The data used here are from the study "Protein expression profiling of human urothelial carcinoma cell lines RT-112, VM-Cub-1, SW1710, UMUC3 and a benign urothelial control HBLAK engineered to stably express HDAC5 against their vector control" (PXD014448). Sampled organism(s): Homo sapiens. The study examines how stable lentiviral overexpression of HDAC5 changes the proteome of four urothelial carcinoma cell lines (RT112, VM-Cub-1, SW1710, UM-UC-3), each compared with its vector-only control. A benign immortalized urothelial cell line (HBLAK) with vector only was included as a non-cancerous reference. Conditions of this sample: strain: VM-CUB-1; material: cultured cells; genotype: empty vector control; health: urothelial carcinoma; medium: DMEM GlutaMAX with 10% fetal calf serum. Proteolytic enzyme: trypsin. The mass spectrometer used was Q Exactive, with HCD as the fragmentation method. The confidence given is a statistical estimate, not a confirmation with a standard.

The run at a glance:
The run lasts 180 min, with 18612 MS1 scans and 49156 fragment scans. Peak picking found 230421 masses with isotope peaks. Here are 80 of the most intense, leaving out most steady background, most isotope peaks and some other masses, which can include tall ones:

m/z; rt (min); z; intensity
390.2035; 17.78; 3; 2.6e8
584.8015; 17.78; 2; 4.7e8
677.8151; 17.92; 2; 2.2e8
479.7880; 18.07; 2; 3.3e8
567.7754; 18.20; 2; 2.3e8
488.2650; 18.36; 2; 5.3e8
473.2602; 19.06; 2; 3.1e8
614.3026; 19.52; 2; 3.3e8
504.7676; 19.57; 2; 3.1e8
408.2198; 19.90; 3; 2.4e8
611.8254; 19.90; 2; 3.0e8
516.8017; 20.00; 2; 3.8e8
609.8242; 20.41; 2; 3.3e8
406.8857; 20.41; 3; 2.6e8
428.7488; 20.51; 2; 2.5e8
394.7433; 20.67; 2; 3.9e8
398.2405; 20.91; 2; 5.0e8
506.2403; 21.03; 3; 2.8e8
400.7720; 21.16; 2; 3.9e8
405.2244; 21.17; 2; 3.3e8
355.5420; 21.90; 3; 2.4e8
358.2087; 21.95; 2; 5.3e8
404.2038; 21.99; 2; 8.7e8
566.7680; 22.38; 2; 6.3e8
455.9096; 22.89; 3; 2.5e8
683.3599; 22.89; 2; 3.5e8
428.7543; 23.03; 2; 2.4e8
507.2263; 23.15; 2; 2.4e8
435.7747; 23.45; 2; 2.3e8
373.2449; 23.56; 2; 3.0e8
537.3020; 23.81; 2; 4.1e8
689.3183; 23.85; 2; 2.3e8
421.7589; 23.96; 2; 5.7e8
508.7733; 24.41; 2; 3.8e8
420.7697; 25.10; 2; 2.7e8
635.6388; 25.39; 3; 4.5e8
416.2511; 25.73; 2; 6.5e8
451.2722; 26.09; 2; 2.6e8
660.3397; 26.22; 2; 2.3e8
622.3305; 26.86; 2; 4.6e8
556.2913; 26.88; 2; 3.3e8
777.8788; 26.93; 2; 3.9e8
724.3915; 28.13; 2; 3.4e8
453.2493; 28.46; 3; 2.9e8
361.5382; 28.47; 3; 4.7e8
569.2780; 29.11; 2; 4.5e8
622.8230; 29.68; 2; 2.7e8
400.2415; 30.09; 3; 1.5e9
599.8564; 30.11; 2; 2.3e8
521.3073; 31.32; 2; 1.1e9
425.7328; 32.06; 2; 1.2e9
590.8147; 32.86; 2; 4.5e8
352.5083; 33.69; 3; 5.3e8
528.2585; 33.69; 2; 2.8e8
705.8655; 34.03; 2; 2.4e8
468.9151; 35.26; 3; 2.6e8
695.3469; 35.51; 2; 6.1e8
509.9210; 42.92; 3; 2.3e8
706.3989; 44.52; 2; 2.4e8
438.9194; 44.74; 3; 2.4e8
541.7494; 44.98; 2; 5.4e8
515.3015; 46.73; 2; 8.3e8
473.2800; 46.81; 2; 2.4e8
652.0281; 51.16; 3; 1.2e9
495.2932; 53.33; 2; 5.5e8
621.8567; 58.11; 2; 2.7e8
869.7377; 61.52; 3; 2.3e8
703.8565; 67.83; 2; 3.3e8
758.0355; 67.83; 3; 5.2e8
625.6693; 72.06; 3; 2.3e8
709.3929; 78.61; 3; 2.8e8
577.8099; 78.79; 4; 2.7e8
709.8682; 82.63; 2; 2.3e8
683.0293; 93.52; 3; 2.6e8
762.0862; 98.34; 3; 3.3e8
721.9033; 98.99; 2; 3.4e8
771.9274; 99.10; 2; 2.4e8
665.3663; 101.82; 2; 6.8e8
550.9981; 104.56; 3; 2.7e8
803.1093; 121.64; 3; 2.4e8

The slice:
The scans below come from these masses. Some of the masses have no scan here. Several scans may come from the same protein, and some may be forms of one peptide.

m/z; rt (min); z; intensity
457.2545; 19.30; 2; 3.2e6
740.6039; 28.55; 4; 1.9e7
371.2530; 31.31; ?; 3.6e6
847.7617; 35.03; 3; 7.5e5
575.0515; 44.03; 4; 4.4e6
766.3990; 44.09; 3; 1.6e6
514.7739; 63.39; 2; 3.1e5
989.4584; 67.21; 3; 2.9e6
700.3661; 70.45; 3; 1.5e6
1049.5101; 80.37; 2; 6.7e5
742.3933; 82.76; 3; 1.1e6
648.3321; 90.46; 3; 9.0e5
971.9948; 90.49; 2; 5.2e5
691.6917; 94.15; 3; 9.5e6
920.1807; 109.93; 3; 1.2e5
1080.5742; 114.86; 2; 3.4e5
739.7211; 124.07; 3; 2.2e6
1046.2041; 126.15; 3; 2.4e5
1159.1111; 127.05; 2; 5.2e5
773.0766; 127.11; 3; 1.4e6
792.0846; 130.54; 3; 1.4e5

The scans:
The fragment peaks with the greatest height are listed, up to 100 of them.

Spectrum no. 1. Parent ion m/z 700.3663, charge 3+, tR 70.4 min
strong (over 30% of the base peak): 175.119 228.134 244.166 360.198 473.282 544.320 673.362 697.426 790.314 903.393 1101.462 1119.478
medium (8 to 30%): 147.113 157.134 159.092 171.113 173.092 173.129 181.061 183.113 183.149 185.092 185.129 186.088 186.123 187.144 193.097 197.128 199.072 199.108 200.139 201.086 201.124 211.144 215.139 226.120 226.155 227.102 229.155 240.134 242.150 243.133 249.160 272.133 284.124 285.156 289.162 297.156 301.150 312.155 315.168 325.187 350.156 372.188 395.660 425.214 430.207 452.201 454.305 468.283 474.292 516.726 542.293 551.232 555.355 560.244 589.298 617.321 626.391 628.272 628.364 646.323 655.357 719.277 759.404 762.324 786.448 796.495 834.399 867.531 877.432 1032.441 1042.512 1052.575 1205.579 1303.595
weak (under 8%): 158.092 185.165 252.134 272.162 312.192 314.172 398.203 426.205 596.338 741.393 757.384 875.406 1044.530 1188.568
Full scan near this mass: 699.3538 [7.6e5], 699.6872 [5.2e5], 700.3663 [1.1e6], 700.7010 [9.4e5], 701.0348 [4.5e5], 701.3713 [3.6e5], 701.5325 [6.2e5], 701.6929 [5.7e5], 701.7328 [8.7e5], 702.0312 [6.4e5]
Suggested sequence: RGTDEC[+57.0215]AIESIAVAATPIPK, 99%
Source protein: Dipeptidyl peptidase 1 (CTSC, P53634)
Fragment matches: y1 at 147.113; b3^2+ at 158.092; y2-H2O at 226.155; int AVA at 242.150; y2 at 244.166; int SIA at 272.162; int TPI at 312.192; int AIE at 314.172; b7^2+ at 395.660; b4 at 430.207; b8^2+ at 452.201; y4 at 454.305; b9^2+ at 516.726; b10-H2O^2+ at 551.232; y5 at 555.355; b10^2+ at 560.244; y6 at 626.391; y7 at 697.426; b6 at 719.277; a7 at 762.324; b7 at 790.314; y8 at 796.495; y9 at 867.531; a8 at 875.406; b8 at 903.393; b9 at 1032.441; b10-H2O at 1101.462; b10 at 1119.478; b12 at 1303.595

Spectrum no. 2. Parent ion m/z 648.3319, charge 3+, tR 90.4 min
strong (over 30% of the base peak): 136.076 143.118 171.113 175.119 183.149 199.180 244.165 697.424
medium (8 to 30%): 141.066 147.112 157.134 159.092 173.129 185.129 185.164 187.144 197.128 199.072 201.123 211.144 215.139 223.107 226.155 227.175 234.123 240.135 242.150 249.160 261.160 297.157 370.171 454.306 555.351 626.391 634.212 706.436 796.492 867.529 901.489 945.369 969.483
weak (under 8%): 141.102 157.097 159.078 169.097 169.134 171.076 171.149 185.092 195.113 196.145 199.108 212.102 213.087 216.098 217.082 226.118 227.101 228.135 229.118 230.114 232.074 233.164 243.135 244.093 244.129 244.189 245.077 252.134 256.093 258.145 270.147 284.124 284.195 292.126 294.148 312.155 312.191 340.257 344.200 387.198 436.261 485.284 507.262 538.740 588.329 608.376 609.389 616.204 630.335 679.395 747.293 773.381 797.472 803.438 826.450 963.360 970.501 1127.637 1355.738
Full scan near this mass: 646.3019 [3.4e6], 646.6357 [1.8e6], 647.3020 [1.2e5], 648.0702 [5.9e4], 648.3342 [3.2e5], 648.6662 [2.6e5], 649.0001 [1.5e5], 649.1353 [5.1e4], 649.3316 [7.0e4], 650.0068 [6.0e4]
Relative to scan 1, the neutral mass is about 156.10 Da lighter. The peaks in common include scan 1's y1, y2, y4, y5, y6, y7, y8 and y9. Moved by the same mass: scan 1's b7 to 634.212 (b6 here), b8 to 747.293 (b7 here), b10 to 963.360 (b9 here).
Suggested sequence: GTDEC[+57.0215]AIESIAVAATPIPK, 99%
Source protein: Dipeptidyl peptidase 1 (CTSC, P53634)
Fragment matches: b2-H2O at 141.066; y1 at 147.112; b2 at 159.078; int AAT-H2O at 226.118; y2-H2O at 226.155; int AVA at 242.150; int AAT at 244.129; y2 at 244.165; int ATP-H2O at 252.134; b3-H2O at 256.093; int ATP at 270.147; int IAV at 284.195; int TPI at 312.191; y4 at 454.306; y5 at 555.351; y6-H2O at 608.376; b6-H2O at 616.204; y6 at 626.391; b6 at 634.212; y7 at 697.424; b7 at 747.293; y8 at 796.492; y16-H2O^2+ at 826.450; y9 at 867.529; b9-H2O at 945.369; b9 at 963.360

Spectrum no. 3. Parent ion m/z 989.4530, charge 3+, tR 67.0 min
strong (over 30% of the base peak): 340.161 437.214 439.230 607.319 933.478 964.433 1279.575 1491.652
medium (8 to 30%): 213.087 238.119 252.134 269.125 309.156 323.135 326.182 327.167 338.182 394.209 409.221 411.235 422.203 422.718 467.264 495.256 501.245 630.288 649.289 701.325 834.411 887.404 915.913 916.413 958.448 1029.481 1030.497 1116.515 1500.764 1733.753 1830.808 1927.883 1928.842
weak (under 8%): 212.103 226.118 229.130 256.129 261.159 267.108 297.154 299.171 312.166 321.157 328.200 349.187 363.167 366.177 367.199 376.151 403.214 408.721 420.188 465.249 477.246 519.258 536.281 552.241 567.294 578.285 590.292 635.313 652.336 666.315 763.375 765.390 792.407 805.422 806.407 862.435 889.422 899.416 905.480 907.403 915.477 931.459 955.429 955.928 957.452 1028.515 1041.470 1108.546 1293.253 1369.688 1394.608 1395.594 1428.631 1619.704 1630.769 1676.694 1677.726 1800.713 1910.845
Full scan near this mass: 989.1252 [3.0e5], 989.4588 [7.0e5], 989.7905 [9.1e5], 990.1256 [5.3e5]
Suggested sequence: KQSHAAS[-18.0106]AAPQASSPPDYTMAWAEYYR, 20%; or KQS[-18.0106]HAASAAPQASSPPDYTMAWAEYYR, 10%
Source protein: Far upstream element-binding protein 3 (FUBP3, Q96I24), if the peptide is right
Fragment matches (best match): b6^2+ at 312.166; y2-NH3 at 321.157; b3-H2O at 326.182; b3-NH3 at 327.167; y2 at 338.182; y3 at 501.245; y4 at 630.288; y5 at 701.325; y6 at 887.404; y7 at 958.448

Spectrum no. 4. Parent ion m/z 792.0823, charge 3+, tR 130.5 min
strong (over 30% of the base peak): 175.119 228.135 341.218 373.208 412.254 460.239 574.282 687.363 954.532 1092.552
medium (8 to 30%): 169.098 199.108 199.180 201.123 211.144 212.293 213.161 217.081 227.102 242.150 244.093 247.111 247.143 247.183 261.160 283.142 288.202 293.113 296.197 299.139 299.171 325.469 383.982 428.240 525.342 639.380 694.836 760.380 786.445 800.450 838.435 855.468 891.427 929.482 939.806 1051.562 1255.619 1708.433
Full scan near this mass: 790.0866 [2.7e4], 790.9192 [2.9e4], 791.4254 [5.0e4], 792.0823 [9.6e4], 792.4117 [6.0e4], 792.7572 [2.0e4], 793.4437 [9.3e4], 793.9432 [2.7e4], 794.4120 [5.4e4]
Suggested sequence: [+57.0215]-LGLALNFSVFYYEILNSPEK, 75%
Source protein: 14-3-3 protein zeta/delta (YWHAZ, P63104) (or a close relative), if the peptide is right
Fragment matches: int PE-CO at 199.108; int PE at 227.102; b2 at 228.135; int GLA at 242.150; int VF at 247.143; int YE at 293.113; int ALN at 299.171; b3 at 341.218; y3 at 373.208; b4 at 412.254; y4 at 460.239; b5 at 525.342; y5 at 574.282; b6 at 639.380; y6 at 687.363; b7 at 786.445; y7 at 800.450; b8-H2O at 855.468; y8 at 929.482; b9-H2O at 954.532; y9 at 1092.552; y10 at 1255.619

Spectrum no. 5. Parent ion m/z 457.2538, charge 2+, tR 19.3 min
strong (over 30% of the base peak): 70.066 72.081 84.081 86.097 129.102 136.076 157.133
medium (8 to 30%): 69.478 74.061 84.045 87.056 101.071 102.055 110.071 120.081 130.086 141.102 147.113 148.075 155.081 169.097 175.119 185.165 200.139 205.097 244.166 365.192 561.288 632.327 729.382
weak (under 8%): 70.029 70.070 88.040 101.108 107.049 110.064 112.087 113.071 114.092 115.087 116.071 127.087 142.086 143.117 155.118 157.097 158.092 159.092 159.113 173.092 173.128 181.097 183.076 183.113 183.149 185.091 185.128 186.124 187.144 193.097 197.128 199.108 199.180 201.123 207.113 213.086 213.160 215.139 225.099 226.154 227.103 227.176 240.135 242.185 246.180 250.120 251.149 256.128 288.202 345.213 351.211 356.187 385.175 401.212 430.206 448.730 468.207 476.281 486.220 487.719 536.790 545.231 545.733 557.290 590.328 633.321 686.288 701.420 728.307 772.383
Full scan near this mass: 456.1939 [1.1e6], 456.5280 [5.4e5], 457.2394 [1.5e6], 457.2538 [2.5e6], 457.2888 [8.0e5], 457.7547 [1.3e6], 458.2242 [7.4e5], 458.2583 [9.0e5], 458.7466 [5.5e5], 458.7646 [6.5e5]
Suggested sequence: not identified

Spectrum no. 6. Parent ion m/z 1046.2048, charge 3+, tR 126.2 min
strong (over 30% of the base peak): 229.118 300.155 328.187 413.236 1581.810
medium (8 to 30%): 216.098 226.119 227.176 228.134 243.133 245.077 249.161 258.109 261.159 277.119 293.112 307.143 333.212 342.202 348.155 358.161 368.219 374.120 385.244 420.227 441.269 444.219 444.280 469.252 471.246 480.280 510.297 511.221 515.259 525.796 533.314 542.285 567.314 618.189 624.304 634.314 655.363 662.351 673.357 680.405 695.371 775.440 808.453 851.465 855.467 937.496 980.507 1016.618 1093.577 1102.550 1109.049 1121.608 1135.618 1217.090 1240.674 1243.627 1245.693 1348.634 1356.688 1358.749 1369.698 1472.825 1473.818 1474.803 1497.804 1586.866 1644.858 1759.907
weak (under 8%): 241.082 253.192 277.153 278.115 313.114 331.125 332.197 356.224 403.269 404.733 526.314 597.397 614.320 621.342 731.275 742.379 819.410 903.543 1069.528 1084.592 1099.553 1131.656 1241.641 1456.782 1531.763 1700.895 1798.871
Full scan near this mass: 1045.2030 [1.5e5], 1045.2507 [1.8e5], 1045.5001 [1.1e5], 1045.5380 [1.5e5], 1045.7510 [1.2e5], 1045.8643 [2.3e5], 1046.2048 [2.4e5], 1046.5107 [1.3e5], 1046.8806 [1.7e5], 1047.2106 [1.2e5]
Suggested sequence: ALDLLEYIDEEEDIN[+0.9840]INDLKLEILC[+57.0215]K selected as M+2, 55%; or ALDLLEYIDEEEDININDLKLEILC[+57.0215]K selected as M+3, 35%
Source protein: Nuclear pore complex protein Nup133 (NUP133, Q8WUM0)
Fragment matches (best match): b3 at 300.155; y2 at 307.143; int LDL at 342.202; int IDE at 358.161; int DEE at 374.120; a4 at 385.244; b4 at 413.236; y3 at 420.227; int DLLE at 471.246; b5 at 526.314; y4 at 533.314; b6 at 655.363; y5 at 662.351; y6 at 775.440; y14^2+ at 851.465; y7 at 903.543; y16^2+ at 980.507; y8 at 1016.618; y18^2+ at 1102.550; y9 at 1131.656; y10 at 1245.693; y11 at 1358.749; y12-NH3 at 1456.782; y12 at 1473.818; y13 at 1586.866

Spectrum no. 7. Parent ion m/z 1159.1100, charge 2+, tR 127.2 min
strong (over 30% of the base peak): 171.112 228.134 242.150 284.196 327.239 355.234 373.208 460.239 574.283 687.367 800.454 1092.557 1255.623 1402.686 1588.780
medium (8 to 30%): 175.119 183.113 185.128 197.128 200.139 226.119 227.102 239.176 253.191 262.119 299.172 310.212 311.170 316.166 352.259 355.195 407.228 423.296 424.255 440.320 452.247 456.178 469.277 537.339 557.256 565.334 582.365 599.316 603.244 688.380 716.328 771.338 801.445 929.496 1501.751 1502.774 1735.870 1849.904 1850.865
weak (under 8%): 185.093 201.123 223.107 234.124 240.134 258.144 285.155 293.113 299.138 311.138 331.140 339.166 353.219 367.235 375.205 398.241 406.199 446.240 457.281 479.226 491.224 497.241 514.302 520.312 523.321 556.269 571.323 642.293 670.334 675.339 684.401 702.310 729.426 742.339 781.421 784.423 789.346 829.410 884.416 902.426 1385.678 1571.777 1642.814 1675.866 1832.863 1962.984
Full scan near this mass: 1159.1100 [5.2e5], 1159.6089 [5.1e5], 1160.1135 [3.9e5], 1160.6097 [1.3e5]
Suggested sequence: LGLALNFSVFYYEILNSPEK, 99%
Source protein: 14-3-3 protein zeta/delta (YWHAZ, P63104) (or a close relative)
Fragment matches: b2 at 171.112; int SP at 185.093; int LA at 185.128; int LN-CO at 200.139; int PE at 227.102; int LN at 228.134; int NF-CO at 234.124; int GLA at 242.150; y2-H2O at 258.144; int NF at 262.119; b3 at 284.196; int YE at 293.113; int ALN at 299.172; int FY at 311.138; a4 at 327.239; y3-H2O at 355.195; b4 at 355.234; y3 at 373.208; int LNF at 375.205; int YEI at 406.199; int ALNF at 446.240; int YYE at 456.178; y4 at 460.239; int SVFY at 497.241; y5-H2O at 556.269; y5-NH3 at 557.256; b6-NH3 at 565.334; y5 at 574.283; b6 at 582.365; int FYYE at 603.244; y6-NH3 at 670.334; y6 at 687.367; b7 at 729.426; y7 at 800.454; y8 at 929.496; y9 at 1092.557; y10 at 1255.623; y11 at 1402.686; y12 at 1501.751; y13 at 1588.780; y14 at 1735.870; y15-NH3 at 1832.863; y15 at 1849.904; y16 at 1962.984

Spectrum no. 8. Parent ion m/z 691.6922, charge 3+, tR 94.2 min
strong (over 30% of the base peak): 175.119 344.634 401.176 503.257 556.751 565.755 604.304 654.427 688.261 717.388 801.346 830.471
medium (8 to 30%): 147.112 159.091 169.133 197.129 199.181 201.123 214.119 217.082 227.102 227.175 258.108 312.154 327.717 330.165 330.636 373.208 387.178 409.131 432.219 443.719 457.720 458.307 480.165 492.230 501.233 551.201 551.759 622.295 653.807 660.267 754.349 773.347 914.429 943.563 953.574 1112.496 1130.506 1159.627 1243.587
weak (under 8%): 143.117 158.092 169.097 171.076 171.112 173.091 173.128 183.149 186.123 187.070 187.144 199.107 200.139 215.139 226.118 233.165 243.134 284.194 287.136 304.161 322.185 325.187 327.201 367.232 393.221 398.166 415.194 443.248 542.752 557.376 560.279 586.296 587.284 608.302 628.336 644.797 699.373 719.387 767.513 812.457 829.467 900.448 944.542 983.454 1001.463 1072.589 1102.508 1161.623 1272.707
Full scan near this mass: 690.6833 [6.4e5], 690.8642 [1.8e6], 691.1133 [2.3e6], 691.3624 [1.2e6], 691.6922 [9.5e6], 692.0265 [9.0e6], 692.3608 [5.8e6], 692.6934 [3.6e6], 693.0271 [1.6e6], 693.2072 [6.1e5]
Suggested sequence: C[+57.0215]Q[-17.0265]HAAHIISELILTAQER, 75%
Source protein: Far upstream element-binding protein 3 (FUBP3, Q96I24), if the peptide is right
Fragment matches: y1-NH3 at 158.092; int TA at 173.091; int IS-CO at 173.128; y1 at 175.119; int LT-CO at 187.144; int LT-H2O at 197.129; int II-CO at 199.181; int IS at 201.123; int LT at 215.139; int SE at 217.082; int II at 227.175; int EL at 243.134; int QE at 258.108; y2-NH3 at 287.136; y2 at 304.161; int ISE-H2O at 312.154; int AHI at 322.185; int ISE at 330.165; b6^2+ at 344.634; int AAHI at 393.221; b7^2+ at 401.176; b3 at 409.131; y3-NH3 at 415.194; y3 at 432.219; int IISE at 443.248; b8^2+ at 457.720; b4 at 480.165; b9-H2O^2+ at 492.230; b9^2+ at 501.233; y4 at 503.257; b5 at 551.201; b10-H2O^2+ at 556.751; b10^2+ at 565.755; y5-H2O at 586.296; y5 at 604.304; b11^2+ at 622.295; a6 at 660.267; b6 at 688.261; y6-H2O at 699.373; y6 at 717.388; a7 at 773.347; b7 at 801.346; y7-H2O at 812.457; y7 at 830.471; b8 at 914.429; y8 at 943.563; b9-H2O at 983.454; b9 at 1001.463; y9 at 1072.589; a10 at 1102.508; b10-H2O at 1112.496; b10 at 1130.506; y10 at 1159.627; b11 at 1243.587; y11 at 1272.707

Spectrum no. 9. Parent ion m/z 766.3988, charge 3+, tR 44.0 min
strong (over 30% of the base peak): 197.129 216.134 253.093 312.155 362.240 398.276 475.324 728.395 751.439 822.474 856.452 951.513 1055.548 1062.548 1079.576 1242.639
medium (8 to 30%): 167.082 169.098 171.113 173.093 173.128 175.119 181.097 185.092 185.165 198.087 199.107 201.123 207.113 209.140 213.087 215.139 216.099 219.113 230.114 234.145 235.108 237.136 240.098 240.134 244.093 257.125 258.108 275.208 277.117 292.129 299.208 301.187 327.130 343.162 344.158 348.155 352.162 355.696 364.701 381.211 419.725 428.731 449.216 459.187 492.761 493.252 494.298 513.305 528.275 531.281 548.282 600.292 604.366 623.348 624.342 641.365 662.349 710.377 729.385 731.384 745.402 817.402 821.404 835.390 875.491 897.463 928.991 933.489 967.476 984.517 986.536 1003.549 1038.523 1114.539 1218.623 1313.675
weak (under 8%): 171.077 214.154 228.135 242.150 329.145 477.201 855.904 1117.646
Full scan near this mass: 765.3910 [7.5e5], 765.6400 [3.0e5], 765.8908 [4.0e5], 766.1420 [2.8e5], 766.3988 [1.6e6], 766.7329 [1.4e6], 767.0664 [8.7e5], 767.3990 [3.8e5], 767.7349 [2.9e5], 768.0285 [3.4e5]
Suggested sequence: KGIVDQSQQAYQEAFEISKK, 99%
Source protein: 14-3-3 protein zeta/delta (YWHAZ, P63104)
Fragment matches: b2-NH3 at 169.098; int GI at 171.113; int IS-CO at 173.128; int QS-H2O at 198.087; int IS at 201.123; int AY-CO at 207.113; int QS at 216.099; int SK at 216.134; int AF at 219.113; int QE-CO at 230.114; int AY at 235.108; int QE-H2O at 240.098; int DQ at 244.093; int QQ at 257.125; int QE at 258.108; y2 at 275.208; int FE at 277.117; int YQ at 292.129; b3 at 299.208; int QEA at 329.145; int VDQ at 343.162; int QSQ at 344.158; int EAF at 348.155; b7-H2O^2+ at 355.696; y3 at 362.240; b7^2+ at 364.701; b4 at 398.276; b8-H2O^2+ at 419.725; b8^2+ at 428.731; int DQSQ at 459.187; y4 at 475.324; int EAFE at 477.201; b9^2+ at 492.761; b5 at 513.305; b10^2+ at 528.275; y9-H2O^2+ at 531.281; y5 at 604.366; b6-H2O at 623.348; b6-NH3 at 624.342; b6 at 641.365; b7-H2O at 710.377; b7 at 728.395; y6 at 751.439; y7 at 822.474; b8 at 856.452; y8 at 951.513; b9-NH3 at 967.476; b9 at 984.517; b10-NH3 at 1038.523; b10 at 1055.548; y9-NH3 at 1062.548; y9 at 1079.576; b11 at 1218.623; y10 at 1242.639; y11 at 1313.675

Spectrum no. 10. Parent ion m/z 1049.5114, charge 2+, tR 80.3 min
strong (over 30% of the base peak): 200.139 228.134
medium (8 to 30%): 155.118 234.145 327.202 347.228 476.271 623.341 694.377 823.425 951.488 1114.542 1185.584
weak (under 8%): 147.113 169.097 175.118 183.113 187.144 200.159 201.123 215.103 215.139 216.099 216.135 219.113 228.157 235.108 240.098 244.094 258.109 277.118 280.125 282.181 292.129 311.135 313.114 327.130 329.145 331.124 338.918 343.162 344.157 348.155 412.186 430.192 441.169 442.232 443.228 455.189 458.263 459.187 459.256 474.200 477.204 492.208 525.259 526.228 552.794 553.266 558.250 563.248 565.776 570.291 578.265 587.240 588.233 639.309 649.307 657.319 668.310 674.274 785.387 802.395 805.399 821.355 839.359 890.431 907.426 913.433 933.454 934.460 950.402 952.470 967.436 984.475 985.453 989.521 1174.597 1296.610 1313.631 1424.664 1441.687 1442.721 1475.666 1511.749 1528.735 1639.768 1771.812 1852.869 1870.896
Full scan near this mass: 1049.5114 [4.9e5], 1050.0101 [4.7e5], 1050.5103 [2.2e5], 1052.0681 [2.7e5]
Suggested sequence: [+57.0215]-GIVDQSQQAYQEAFEISK, 65%
Source protein: 14-3-3 protein zeta/delta (YWHAZ, P63104), if the peptide is right
Fragment matches: y1 at 147.113; int IS-H2O at 183.113; a2 at 200.139; int IS at 201.123; int VD at 215.103; int QS at 216.099; y2-H2O at 216.135; int AF at 219.113; b2 at 228.134; y2 at 234.145; int AY at 235.108; int QE-H2O at 240.098; int DQ at 244.094; int QE at 258.109; int FE at 277.118; int YQ at 292.129; int QEA-H2O at 311.135; int DQS-H2O at 313.114; b3 at 327.202; int QEA at 329.145; int DQS at 331.124; int VDQ at 343.162; int QSQ at 344.157; y3 at 347.228; int EAF at 348.155; int VDQS at 430.192; b4 at 442.232; y4-H2O at 458.263; int DQSQ at 459.187; y4 at 476.271; int AYQE at 492.208; b5-NH3 at 553.266; b5 at 570.291; y5 at 623.341; b6-H2O at 639.309; b6 at 657.319; y6 at 694.377; b7 at 785.387; y7-H2O at 805.399; y7 at 823.425; b8 at 913.433; y8-H2O at 933.454; y8-NH3 at 934.460; y8 at 951.488; b9-NH3 at 967.436; b9 at 984.475; y9 at 1114.542; y10 at 1185.584; y11-NH3 at 1296.610; y11 at 1313.631; y12-NH3 at 1424.664; y12 at 1441.687; b13 at 1475.666; y13 at 1528.735; y14-NH3 at 1639.768; y15 at 1771.812; y16-H2O at 1852.869; y16 at 1870.896

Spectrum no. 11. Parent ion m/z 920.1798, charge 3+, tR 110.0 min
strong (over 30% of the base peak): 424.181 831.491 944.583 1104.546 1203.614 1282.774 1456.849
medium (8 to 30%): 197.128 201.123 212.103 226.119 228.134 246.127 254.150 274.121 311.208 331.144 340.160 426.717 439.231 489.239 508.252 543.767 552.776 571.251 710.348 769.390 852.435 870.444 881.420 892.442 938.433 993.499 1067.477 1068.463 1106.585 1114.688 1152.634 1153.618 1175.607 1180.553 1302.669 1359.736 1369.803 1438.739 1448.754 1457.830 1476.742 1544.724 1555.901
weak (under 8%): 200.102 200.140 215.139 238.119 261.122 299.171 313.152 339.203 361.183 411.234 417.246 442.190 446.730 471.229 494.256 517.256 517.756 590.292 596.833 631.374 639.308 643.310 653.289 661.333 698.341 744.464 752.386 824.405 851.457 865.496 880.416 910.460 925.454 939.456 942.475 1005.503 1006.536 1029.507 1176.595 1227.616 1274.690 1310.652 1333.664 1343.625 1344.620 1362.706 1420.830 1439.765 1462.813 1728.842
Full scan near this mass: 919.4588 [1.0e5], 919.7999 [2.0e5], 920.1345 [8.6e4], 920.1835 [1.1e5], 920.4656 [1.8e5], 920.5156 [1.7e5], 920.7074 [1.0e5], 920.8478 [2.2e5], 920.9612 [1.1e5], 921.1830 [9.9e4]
Suggested sequence: VRDAQGAATYAVVSSPAGILSLTLLER, 99%
Source protein: 4-hydroxyphenylpyruvate dioxygenase-like protein (HPDL, Q96IR7)
Fragment matches: int LT-H2O at 197.128; int AQ at 200.102; int LS at 201.123; int LT at 215.139; int PAG at 226.119; int SPAG at 313.152; int PAGI at 339.203; y3 at 417.246; b9-H2O^2+ at 426.717; int RDAQ at 471.229; b10-H2O^2+ at 508.252; b10^2+ at 517.256; b10^2+ isotope at 517.756; b11-H2O^2+ at 543.767; b11^2+ at 552.776; y5 at 631.374; y6 at 744.464; b8 at 769.390; y7 at 831.491; b9-H2O at 852.435; b9 at 870.444; y8 at 944.583; b11 at 1104.546; b23-NH3^2+ at 1106.585; y10 at 1114.688; b12 at 1203.614; a13 at 1274.690; y12 at 1282.774; b13 at 1302.669; y13 at 1369.803; a15 at 1448.754; y14 at 1456.849; b15 at 1476.742; y15 at 1555.901

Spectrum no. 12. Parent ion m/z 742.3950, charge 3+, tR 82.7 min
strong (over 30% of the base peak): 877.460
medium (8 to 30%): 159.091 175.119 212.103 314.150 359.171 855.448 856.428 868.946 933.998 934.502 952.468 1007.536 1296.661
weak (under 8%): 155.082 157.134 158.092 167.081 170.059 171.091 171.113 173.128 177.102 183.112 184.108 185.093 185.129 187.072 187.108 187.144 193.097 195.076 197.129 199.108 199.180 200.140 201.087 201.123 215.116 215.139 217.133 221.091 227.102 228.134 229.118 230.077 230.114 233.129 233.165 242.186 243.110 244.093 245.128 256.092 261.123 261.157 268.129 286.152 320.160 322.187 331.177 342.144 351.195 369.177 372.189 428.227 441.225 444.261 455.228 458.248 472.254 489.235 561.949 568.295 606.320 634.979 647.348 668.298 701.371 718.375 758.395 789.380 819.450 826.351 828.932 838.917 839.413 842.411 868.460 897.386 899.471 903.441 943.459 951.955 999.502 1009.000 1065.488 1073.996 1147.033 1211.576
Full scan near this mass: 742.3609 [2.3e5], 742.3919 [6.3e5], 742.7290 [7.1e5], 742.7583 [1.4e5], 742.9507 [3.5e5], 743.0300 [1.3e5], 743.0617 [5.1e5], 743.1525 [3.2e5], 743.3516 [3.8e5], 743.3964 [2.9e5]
Suggested sequence: [+57.0215]-GPFLPGFRPVSSAPGPGWVSR, 35%
Source protein: 4-hydroxyphenylpyruvate dioxygenase-like protein (HPDL, Q96IR7), if the peptide is right
Fragment matches: int PG at 155.082; y1-NH3 at 158.092; immonium W at 159.091; y1 at 175.119; a2 at 184.108; int VS at 187.108; int PV at 197.129; b2 at 212.103; y2-NH3 at 245.128; int WV at 286.152; a3 at 331.177; b3 at 359.171; y8^2+ at 428.227; a4 at 444.261; y9-NH3^2+ at 455.228; int PGFR at 458.248; b4 at 472.254; y6 at 701.371; y14-NH3^2+ at 718.375; y7 at 758.395; y16^2+ at 828.932; y8 at 855.448; y17-H2O^2+ at 868.460; y17-NH3^2+ at 868.946; y17^2+ at 877.460; y18^2+ at 933.998; y18^2+ isotope at 934.502; y19^2+ at 1007.536; y13 at 1296.661

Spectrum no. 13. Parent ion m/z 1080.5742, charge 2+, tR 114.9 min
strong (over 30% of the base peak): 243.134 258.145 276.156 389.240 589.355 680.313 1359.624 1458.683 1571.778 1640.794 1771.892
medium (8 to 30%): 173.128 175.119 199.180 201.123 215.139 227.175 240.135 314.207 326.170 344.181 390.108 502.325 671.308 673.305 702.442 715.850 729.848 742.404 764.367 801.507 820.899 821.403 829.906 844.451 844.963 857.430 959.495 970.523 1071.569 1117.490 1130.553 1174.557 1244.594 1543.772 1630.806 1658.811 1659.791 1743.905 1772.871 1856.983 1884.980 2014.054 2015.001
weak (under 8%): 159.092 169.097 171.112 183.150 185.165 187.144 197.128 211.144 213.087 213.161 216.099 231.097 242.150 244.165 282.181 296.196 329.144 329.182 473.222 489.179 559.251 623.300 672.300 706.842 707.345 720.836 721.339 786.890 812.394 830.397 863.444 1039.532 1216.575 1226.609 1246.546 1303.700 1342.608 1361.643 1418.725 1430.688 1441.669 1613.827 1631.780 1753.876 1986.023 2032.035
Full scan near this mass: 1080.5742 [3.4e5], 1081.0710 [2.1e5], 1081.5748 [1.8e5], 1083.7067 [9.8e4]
Suggested sequence: IETELRDIC[+57.0215]NDVLSLLEK, 90%
Source protein: 14-3-3 protein zeta/delta (YWHAZ, P63104)
Fragment matches: int LS-CO at 173.128; int VL-CO at 185.165; int LL-CO at 199.180; int LS at 201.123; int ET-H2O at 213.087; int VL at 213.161; a2 at 215.139; int LL at 227.175; int ET at 231.097; b2 at 243.134; y2-H2O at 258.145; y2 at 276.156; int LSL-H2O at 296.196; int LSL at 314.207; b3-H2O at 326.170; int NDV at 329.144; b3 at 344.181; y3 at 389.240; int C[+57.0215]ND at 390.108; b4 at 473.222; int C[+57.0215]NDV at 489.179; y4 at 502.325; y5 at 589.355; b11-H2O^2+ at 671.308; b11^2+ at 680.313; y6 at 702.442; b12-H2O^2+ at 720.836; b12-NH3^2+ at 721.339; b12^2+ at 729.848; b6 at 742.404; y7 at 801.507; b14-H2O^2+ at 820.899; b14-NH3^2+ at 821.403; b14^2+ at 829.906; y14^2+ at 844.451; b7 at 857.430; y16^2+ at 959.495; b8 at 970.523; parent-H2O^2+ at 1071.569; b9 at 1130.553; b10 at 1244.594; y11 at 1303.700; b11-NH3 at 1342.608; b11 at 1359.624; y12 at 1418.725; a12 at 1430.688; b12-NH3 at 1441.669; b12 at 1458.683; a13 at 1543.772; b13 at 1571.778; a14 at 1630.806; b14-H2O at 1640.794; b14 at 1658.811; a15 at 1743.905; b15-H2O at 1753.876; b15 at 1771.892; a16 at 1856.983; b16 at 1884.980

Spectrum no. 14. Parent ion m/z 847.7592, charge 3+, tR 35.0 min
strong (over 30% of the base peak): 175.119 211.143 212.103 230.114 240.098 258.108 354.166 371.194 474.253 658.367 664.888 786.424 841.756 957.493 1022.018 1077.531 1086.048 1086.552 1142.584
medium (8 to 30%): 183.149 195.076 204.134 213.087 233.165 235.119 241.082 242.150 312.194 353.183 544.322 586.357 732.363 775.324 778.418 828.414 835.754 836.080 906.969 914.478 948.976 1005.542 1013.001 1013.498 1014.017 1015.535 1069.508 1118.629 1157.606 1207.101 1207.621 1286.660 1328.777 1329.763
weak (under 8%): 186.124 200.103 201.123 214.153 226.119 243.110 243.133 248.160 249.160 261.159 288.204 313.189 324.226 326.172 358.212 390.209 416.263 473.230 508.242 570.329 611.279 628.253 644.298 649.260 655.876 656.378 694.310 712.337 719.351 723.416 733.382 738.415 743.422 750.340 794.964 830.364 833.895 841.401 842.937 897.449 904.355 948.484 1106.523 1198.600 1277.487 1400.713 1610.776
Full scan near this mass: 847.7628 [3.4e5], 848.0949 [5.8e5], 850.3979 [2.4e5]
Suggested sequence: QELQETQERLEAATQQNQQLR, 99%
Source protein: Golgin subfamily A member 2 (GOLGA2, Q08379)
Fragment matches: y1 at 175.119; int LQ-CO at 214.153; a2 at 230.114; b2-H2O at 240.098; b2-NH3 at 241.082; int LQ at 242.150; int QN at 243.110; int EL at 243.133; b2 at 258.108; y2 at 288.204; b3-H2O at 353.183; b3-NH3 at 354.166; b3 at 371.194; y3 at 416.263; y4 at 544.322; b5-NH3 at 611.279; y5 at 658.367; b12-H2O^2+ at 719.351; y13^2+ at 778.418; y6 at 786.424; parent-H2O^3+ at 841.756; y14^2+ at 842.937; y7-NH3 at 897.449; y15^2+ at 906.969; y7 at 914.478; y16-H2O^2+ at 948.484; y16-NH3^2+ at 948.976; y16^2+ at 957.493; y17-H2O^2+ at 1013.001; y17-NH3^2+ at 1013.498; y8 at 1015.535; y17^2+ at 1022.018; y18-NH3^2+ at 1077.531; y18^2+ at 1086.048; y9 at 1086.552; y19^2+ at 1142.584; y10 at 1157.606; y20-NH3^2+ at 1198.600; y20^2+ at 1207.101; y11 at 1286.660; b14-NH3 at 1610.776

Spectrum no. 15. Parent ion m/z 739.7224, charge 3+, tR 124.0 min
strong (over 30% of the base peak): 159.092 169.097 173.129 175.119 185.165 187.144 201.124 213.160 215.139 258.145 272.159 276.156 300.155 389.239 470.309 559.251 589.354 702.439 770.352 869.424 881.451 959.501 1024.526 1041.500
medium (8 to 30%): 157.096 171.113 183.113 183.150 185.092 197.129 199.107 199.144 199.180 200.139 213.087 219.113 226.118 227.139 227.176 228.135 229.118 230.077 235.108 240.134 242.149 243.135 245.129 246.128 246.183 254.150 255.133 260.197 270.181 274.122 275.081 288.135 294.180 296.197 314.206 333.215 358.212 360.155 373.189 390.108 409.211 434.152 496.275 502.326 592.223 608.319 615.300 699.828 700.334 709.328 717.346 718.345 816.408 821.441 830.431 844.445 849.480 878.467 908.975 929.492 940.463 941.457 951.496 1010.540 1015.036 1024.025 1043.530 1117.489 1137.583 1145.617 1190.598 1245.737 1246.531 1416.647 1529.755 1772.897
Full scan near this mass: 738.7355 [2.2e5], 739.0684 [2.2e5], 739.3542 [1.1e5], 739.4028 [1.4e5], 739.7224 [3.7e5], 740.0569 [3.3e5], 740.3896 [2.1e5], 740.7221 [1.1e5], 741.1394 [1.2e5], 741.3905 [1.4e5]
Compared with scan 13, the neutral mass is about 57.01 Da heavier. Shared peaks include scan 13's y2, y3, y4, y5, y6, y14^2+ and y16^2+. Moved by the same mass: scan 13's b11 to 1416.647.
Suggested sequence: [+57.0215]-IETELRDIC[+57.0215]NDVLSLLEK, 85%
Source protein: 14-3-3 protein zeta/delta (YWHAZ, P63104)
Fragment matches: b1 at 171.113; y2-H2O at 258.145; a2 at 272.159; y2 at 276.156; int LSL-H2O at 296.197; b2 at 300.155; int LSL at 314.206; y3 at 389.239; int C[+57.0215]ND at 390.108; y4 at 502.326; y5 at 589.354; b11-H2O^2+ at 699.828; y6 at 702.439; y14^2+ at 844.445; y15^2+ at 908.975; y16^2+ at 959.501; y17^2+ at 1024.025; y17^2+ isotope at 1024.526; y10 at 1190.598; b11 at 1416.647

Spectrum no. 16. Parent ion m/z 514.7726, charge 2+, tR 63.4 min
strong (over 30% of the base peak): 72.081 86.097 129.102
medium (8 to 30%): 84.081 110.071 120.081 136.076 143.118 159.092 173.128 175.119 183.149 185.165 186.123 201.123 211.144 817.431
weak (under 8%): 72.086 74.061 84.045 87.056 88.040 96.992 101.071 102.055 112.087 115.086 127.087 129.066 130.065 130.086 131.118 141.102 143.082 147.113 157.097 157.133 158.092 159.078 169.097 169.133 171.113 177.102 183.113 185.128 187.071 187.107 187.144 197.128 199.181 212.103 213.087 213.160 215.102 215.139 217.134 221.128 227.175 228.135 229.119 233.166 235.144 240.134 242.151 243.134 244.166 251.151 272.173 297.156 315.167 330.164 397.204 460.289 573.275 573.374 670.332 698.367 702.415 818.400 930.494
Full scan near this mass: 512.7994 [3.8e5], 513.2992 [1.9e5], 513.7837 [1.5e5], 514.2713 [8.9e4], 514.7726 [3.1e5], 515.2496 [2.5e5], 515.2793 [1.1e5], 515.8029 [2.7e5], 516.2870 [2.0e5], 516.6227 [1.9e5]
Suggested sequence: KDAGFLSYK, 35%; or PIFPPWDR selected as M+1, 10%
Source protein: Contactin-associated protein-like 2 (CNTNAP2, Q9UHC6), if the peptide is right
Fragment matches (best match): immonium K-NH3 at 84.081; immonium L/I at 86.097; immonium D at 88.040; immonium F at 120.081; y1-H2O at 129.102; y1-NH3 at 130.086; immonium Y at 136.076; y1 at 147.113; b3-H2O at 297.156; b3 at 315.167; y3 at 397.204

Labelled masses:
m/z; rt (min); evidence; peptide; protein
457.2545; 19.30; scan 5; unknown; -
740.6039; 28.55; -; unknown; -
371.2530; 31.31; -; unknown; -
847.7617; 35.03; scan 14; QELQETQERLEAATQQNQQLR; GOLGA2
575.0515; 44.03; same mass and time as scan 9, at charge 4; KGIVDQSQQAYQEAFEISKK; YWHAZ
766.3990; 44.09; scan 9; KGIVDQSQQAYQEAFEISKK; YWHAZ
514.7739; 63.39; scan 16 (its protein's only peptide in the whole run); KDAGFLSYK (only a guess); CNTNAP2, if the peptide is right (rests on one peptide)
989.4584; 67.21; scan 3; KQSHAAS[-18.0106]AAPQASSPPDYTMAWAEYYR (only a guess); FUBP3, if the peptide is right
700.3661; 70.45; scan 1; RGTDEC[+57.0215]AIESIAVAATPIPK; CTSC
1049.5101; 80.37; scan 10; [+57.0215]-GIVDQSQQAYQEAFEISK (uncertain); YWHAZ, if the peptide is right
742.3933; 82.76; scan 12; [+57.0215]-GPFLPGFRPVSSAPGPGWVSR (only a guess); HPDL, if the peptide is right
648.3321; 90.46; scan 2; GTDEC[+57.0215]AIESIAVAATPIPK; CTSC
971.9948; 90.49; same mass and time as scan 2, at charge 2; GTDEC[+57.0215]AIESIAVAATPIPK; CTSC
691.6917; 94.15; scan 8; C[+57.0215]Q[-17.0265]HAAHIISELILTAQER (uncertain); FUBP3, if the peptide is right
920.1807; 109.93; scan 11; VRDAQGAATYAVVSSPAGILSLTLLER; HPDL
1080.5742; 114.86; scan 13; IETELRDIC[+57.0215]NDVLSLLEK; YWHAZ
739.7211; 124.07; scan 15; [+57.0215]-IETELRDIC[+57.0215]NDVLSLLEK; YWHAZ
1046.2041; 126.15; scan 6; ALDLLEYIDEEEDIN[+0.9840]INDLKLEILC[+57.0215]K selected as M+2 (uncertain); NUP133
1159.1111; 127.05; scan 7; LGLALNFSVFYYEILNSPEK; YWHAZ (or a close relative)
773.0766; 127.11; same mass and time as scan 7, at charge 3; LGLALNFSVFYYEILNSPEK; YWHAZ (or a close relative)
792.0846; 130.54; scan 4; [+57.0215]-LGLALNFSVFYYEILNSPEK (uncertain); YWHAZ (or a close relative), if the peptide is right

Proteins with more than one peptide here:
- Scans 1 and 2: 2 peptides of Dipeptidyl peptidase 1 (CTSC, P53634). These scans cover residues 443-462 of its 463 residues.
- Scans 7, 9, 13 and 15: 3 peptides of 14-3-3 protein zeta/delta (YWHAZ, P63104). These scans cover residues 86-103, 139-158 and 168-187 of its 245 residues. 1 of the peptides could also come from a close relative. Scans 4 and 10 may belong here too.